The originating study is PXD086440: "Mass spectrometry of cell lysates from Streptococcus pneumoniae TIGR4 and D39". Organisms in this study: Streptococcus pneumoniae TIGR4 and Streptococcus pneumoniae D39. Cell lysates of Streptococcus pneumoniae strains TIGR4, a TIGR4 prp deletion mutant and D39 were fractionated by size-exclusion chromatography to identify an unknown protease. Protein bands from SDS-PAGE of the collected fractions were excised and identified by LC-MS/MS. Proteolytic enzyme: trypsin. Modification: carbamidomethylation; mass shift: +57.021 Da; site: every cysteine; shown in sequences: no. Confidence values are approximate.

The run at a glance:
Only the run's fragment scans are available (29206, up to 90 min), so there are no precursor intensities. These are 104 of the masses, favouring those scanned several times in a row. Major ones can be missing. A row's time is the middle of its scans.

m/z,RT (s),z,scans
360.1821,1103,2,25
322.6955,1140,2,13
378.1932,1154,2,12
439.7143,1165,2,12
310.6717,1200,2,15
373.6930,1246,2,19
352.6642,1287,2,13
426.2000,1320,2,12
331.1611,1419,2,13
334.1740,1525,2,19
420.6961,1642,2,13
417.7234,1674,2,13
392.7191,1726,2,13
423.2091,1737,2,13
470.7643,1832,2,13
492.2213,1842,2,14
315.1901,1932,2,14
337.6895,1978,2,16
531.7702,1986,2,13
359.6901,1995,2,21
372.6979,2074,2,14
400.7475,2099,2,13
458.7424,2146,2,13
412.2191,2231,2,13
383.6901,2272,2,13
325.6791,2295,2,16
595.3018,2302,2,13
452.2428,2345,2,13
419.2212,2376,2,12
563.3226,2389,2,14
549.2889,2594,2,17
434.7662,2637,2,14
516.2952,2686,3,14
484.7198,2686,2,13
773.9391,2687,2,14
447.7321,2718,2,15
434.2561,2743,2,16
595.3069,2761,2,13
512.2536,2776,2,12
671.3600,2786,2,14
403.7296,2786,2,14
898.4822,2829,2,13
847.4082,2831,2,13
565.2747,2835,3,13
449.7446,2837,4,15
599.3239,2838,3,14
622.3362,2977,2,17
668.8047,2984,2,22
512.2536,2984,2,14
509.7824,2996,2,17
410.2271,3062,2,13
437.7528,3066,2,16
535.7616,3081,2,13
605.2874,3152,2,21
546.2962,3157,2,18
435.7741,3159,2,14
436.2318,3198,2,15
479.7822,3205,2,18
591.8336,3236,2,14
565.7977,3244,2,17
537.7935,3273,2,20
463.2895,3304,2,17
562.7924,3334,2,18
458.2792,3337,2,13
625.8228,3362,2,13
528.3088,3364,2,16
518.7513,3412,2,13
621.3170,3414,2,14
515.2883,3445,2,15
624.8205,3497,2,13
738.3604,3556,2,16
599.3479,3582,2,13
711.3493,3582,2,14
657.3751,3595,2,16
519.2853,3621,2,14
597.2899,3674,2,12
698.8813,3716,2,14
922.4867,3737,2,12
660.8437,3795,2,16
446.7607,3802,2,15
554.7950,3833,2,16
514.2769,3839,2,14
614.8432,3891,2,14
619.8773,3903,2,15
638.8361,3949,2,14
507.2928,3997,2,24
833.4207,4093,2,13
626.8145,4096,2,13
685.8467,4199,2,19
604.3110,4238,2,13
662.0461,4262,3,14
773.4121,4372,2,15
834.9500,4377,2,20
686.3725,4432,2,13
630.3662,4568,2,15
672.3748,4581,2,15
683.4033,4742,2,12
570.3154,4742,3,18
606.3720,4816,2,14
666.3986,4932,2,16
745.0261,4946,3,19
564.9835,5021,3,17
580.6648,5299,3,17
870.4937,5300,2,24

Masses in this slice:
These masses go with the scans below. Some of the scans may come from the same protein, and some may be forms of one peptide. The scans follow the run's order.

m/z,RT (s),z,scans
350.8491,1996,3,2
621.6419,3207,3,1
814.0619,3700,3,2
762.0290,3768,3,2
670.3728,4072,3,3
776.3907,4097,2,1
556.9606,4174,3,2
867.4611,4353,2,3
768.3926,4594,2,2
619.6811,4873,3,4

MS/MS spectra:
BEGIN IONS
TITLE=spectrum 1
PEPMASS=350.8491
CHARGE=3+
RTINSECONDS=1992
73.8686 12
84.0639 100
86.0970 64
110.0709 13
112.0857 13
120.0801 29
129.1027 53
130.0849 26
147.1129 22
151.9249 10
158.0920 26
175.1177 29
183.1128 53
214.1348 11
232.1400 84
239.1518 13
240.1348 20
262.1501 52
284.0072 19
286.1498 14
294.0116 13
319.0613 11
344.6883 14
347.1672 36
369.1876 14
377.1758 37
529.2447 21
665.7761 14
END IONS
Peptide call: no peptide assigned

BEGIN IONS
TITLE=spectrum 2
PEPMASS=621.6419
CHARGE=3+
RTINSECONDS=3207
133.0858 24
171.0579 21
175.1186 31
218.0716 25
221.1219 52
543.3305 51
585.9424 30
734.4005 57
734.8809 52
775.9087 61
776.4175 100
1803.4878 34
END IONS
Peptide call: TM(+15.99)M(+15.99)GATRPEEALPGTIR (confidence 0.60)
Fragment matches: 175.1186 (y1) | 543.3305 (y5) | 734.4005 (y14++)

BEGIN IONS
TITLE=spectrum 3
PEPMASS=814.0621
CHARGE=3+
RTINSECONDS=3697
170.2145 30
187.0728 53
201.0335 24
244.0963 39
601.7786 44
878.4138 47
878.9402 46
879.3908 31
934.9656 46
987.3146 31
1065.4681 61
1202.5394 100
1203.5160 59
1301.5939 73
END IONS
Peptide call: AAGENEIIQNVVHGSDSEESAKR (confidence 0.60)
Fragment matches: 934.9656 (y17++) | 1065.4681 (y10) | 1301.5939 (y12)

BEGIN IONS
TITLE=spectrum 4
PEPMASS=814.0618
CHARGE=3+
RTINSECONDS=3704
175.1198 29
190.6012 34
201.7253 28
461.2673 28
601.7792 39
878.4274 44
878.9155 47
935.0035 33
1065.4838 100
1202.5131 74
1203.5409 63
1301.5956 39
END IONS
Peptide call: AAGENEIIQNVVHGSDSEESAKR (confidence 0.60)
Fragment matches: 175.1198 (y1) | 601.7792 (y11++) | 878.4274 (y16++) | 1065.4838 (y10) | 1301.5956 (y12)

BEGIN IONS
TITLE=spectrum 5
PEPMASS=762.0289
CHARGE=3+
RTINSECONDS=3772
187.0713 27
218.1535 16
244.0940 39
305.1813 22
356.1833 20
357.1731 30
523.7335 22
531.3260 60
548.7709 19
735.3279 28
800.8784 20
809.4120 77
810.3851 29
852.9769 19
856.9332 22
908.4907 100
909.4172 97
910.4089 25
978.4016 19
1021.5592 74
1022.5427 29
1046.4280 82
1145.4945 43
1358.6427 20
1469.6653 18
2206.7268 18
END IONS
Peptide call: AAGENEIIQNVVHGSDSEESAK (confidence 0.90)
Fragment matches: 218.1535 (y2) | 305.1813 (y3) | 735.3279 (y14-NH3++) | 856.9332 (y16++) | 909.4172 (b9-NH3) | 1046.4280 (y10) | 1145.4945 (y11) | 1358.6427 (y13) | 1469.6653 (y14-NH3)

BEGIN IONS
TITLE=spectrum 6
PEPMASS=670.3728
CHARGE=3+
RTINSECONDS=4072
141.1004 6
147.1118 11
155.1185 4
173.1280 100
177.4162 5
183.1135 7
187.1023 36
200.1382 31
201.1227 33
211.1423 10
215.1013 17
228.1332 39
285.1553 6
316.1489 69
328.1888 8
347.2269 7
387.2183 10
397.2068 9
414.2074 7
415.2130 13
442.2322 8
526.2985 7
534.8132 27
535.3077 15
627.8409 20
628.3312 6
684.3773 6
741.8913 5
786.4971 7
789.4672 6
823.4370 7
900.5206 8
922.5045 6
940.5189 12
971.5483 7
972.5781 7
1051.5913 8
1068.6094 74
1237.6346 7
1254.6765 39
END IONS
Peptide call: SIDVLNIGEPANSRPVTVK (confidence 0.99)
Fragment matches: 147.1118 (y1) | 173.1280 (a2) | 183.1135 (b2-H2O) | 200.1382 (internal-LN-CO) | 201.1227 (b2) | 215.1013 (internal-DV) | 228.1332 (internal-LN) | 285.1553 (internal-NIG) | 316.1489 (b3) | 347.2269 (y3) | 387.2183 (a4) | 397.2068 (b4-H2O) | 415.2130 (b4) | 526.2985 (y10-NH3++) | 534.8132 (y10++) | 627.8409 (y12++) | 684.3773 (y13++) | 823.4370 (b16-NH3++) | 900.5206 (y8) | 971.5483 (y9) | 1051.5913 (y10-NH3) | 1068.6094 (y10) | 1237.6346 (y12-NH3) | 1254.6765 (y12)

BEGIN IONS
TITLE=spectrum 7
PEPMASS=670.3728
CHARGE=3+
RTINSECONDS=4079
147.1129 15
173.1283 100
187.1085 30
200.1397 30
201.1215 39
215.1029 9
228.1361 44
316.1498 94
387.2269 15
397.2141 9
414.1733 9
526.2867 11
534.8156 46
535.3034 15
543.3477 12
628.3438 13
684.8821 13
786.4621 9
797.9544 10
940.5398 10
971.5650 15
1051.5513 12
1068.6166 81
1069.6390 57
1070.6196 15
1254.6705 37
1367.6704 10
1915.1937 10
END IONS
Same precursor as scan 6 and at about the same time. The peaks in common include scan 6's b2, b3, y1, y9, y10, y10++ and y12.
Peptide call: SIDVLNIGEPANSRPVTVK (confidence 0.90)
Fragment matches: 147.1129 (y1) | 173.1283 (a2) | 187.1085 (internal-DV-CO) | 200.1397 (internal-LN-CO) | 201.1215 (b2) | 215.1029 (internal-DV) | 228.1361 (internal-LN) | 316.1498 (b3) | 397.2141 (b4-H2O) | 534.8156 (y10++) | 543.3477 (y5) | 797.9544 (y15++) | 971.5650 (y9) | 1068.6166 (y10) | 1254.6705 (y12)

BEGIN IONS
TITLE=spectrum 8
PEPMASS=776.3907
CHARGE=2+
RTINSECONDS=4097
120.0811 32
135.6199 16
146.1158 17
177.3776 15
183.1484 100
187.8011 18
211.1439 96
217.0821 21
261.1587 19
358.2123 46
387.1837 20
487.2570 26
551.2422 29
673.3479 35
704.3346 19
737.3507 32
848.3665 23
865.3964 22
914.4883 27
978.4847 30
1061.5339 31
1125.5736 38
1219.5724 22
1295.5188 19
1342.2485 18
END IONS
Peptide call: SEPLFLQSVM(+15.99)QEK (confidence 0.99)
Fragment matches: 120.0811 (immonium F) | 217.0821 (b2) | 358.2123 (internal-PLF) | 387.1837 (y3-NH3) | 487.2570 (internal-EPLF) | 551.2422 (y4) | 673.3479 (y6-CH4SO) | 737.3507 (y6) | 848.3665 (y7-NH3) | 865.3964 (y7) | 914.4883 (y8-CH4SO) | 978.4847 (y8) | 1125.5736 (y9)

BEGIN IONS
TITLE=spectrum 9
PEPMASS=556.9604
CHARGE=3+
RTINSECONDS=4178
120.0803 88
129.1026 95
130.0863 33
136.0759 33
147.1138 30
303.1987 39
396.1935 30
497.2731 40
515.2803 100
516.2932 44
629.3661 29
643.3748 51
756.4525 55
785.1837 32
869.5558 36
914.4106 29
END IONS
Peptide call: M(+15.99)EQTFFIIKPDGVK (confidence 0.90)
Fragment matches: 120.0803 (immonium F) | 129.1026 (y1-H2O) | 130.0863 (y1-NH3) | 147.1138 (y1) | 303.1987 (y3) | 396.1935 (internal-TFF) | 497.2731 (y5-H2O) | 515.2803 (y5) | 643.3748 (y6) | 756.4525 (y7) | 869.5558 (y8)

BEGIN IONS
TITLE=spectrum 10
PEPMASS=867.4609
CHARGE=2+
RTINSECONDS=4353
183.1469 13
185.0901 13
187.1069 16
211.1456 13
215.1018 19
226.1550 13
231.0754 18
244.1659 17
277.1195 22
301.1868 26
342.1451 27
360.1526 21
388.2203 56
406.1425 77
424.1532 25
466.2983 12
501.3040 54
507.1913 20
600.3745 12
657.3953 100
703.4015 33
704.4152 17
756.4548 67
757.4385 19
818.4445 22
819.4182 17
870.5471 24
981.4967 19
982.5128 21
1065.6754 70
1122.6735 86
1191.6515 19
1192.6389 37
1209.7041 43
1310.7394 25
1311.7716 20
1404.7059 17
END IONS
Peptide call: EFM(+15.99)TSGPVLVGVISGPK (confidence 0.99)
Fragment matches: 226.1550 (y2-H2O) | 244.1659 (y2) | 277.1195 (b2) | 301.1868 (y3) | 388.2203 (y4) | 406.1425 (b3-H2O) | 424.1532 (b3) | 501.3040 (y5) | 507.1913 (b4-H2O) | 600.3745 (y6) | 657.3953 (y7) | 756.4548 (y8) | 1065.6754 (y11) | 1122.6735 (y12) | 1209.7041 (y13)

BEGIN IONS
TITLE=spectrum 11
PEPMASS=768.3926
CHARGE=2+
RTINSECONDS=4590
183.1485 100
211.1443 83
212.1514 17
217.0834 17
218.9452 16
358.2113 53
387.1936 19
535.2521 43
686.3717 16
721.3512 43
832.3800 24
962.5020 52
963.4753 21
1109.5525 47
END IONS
Relative to scan 8, this peptide measures about 16.00 Da lighter. The peaks in common include that scan's b2. Shifted by that mass: that scan's y4 to 535.2521, y6 to 721.3512, y8 to 962.5020, y9 to 1109.5525.
Peptide call: SEPLFLQSVMQEK (confidence 0.90)
Fragment matches: 183.1485 (internal-PL-CO) | 211.1443 (internal-PL) | 217.0834 (b2) | 358.2113 (internal-PLF) | 387.1936 (y3-NH3) | 535.2521 (y4) | 721.3512 (y6) | 832.3800 (y7-NH3) | 962.5020 (y8) | 1109.5525 (y9)

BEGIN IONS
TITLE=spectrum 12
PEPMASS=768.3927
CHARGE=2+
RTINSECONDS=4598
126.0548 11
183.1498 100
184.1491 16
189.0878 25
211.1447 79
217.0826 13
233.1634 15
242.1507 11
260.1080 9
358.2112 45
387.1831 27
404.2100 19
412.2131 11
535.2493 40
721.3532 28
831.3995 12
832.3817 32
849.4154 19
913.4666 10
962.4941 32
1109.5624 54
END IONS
The same precursor as scan 11 and at about the same time. Shared peaks include that scan's b2, y4, y6, y8 and y9.
Peptide call: SEPLFLQSVMQEK (confidence 0.99)
Fragment matches: 183.1498 (internal-PL-CO) | 189.0878 (a2) | 211.1447 (internal-PL) | 217.0826 (b2) | 242.1507 (internal-LQ) | 260.1080 (internal-MQ) | 358.2112 (internal-PLF) | 387.1831 (y3-NH3) | 404.2100 (y3) | 535.2493 (y4) | 721.3532 (y6) | 831.3995 (y7-H2O) | 832.3817 (y7-NH3) | 849.4154 (y7) | 962.4941 (y8) | 1109.5624 (y9)

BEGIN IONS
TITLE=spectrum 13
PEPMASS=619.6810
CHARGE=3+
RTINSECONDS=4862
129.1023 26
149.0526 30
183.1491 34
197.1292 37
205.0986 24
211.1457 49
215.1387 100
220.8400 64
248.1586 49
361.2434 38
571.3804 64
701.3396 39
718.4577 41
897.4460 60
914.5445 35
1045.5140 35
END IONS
Peptide call: ELFGNRPEPVFPLLTK (confidence 0.90)
Fragment matches: 129.1023 (y1-H2O) | 183.1491 (internal-PL-CO) | 197.1292 (internal-PV) | 205.0986 (internal-FG) | 211.1457 (internal-PL) | 215.1387 (a2) | 248.1586 (y2) | 361.2434 (y3) | 571.3804 (y5) | 718.4577 (y6)

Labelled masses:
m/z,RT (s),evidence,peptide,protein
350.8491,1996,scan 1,unlabelled,-
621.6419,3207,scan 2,TM(+15.99)M(+15.99)GATRPEEALPGTIR (uncertain),"ndk, if the peptide is right"
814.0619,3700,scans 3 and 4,AAGENEIIQNVVHGSDSEESAKR (uncertain),"ndk, if the peptide is right"
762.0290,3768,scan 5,AAGENEIIQNVVHGSDSEESAK,ndk
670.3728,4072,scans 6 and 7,SIDVLNIGEPANSRPVTVK,a variant or close relative of manA
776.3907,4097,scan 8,SEPLFLQSVM(+15.99)QEK,manA
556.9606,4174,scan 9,M(+15.99)EQTFFIIKPDGVK,ndk
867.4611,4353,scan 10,EFM(+15.99)TSGPVLVGVISGPK,ndk
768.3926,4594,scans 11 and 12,SEPLFLQSVMQEK,manA
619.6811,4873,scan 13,ELFGNRPEPVFPLLTK,manA

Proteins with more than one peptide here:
- Scans 5, 9 and 10: 3 peptides of Nucleoside diphosphate kinase (ndk, Q04IK8). These scans cover residues 1-14, 64-80 and 109-130 of its 137 residues. Scans 2, 3 and 4 may belong here too.
- Scans 6, 7, 8, 11, 12 and 13: 3 peptides of Mannose-6-phosphate isomerase (manA, A0A0H2ZPC2) or of its close relatives.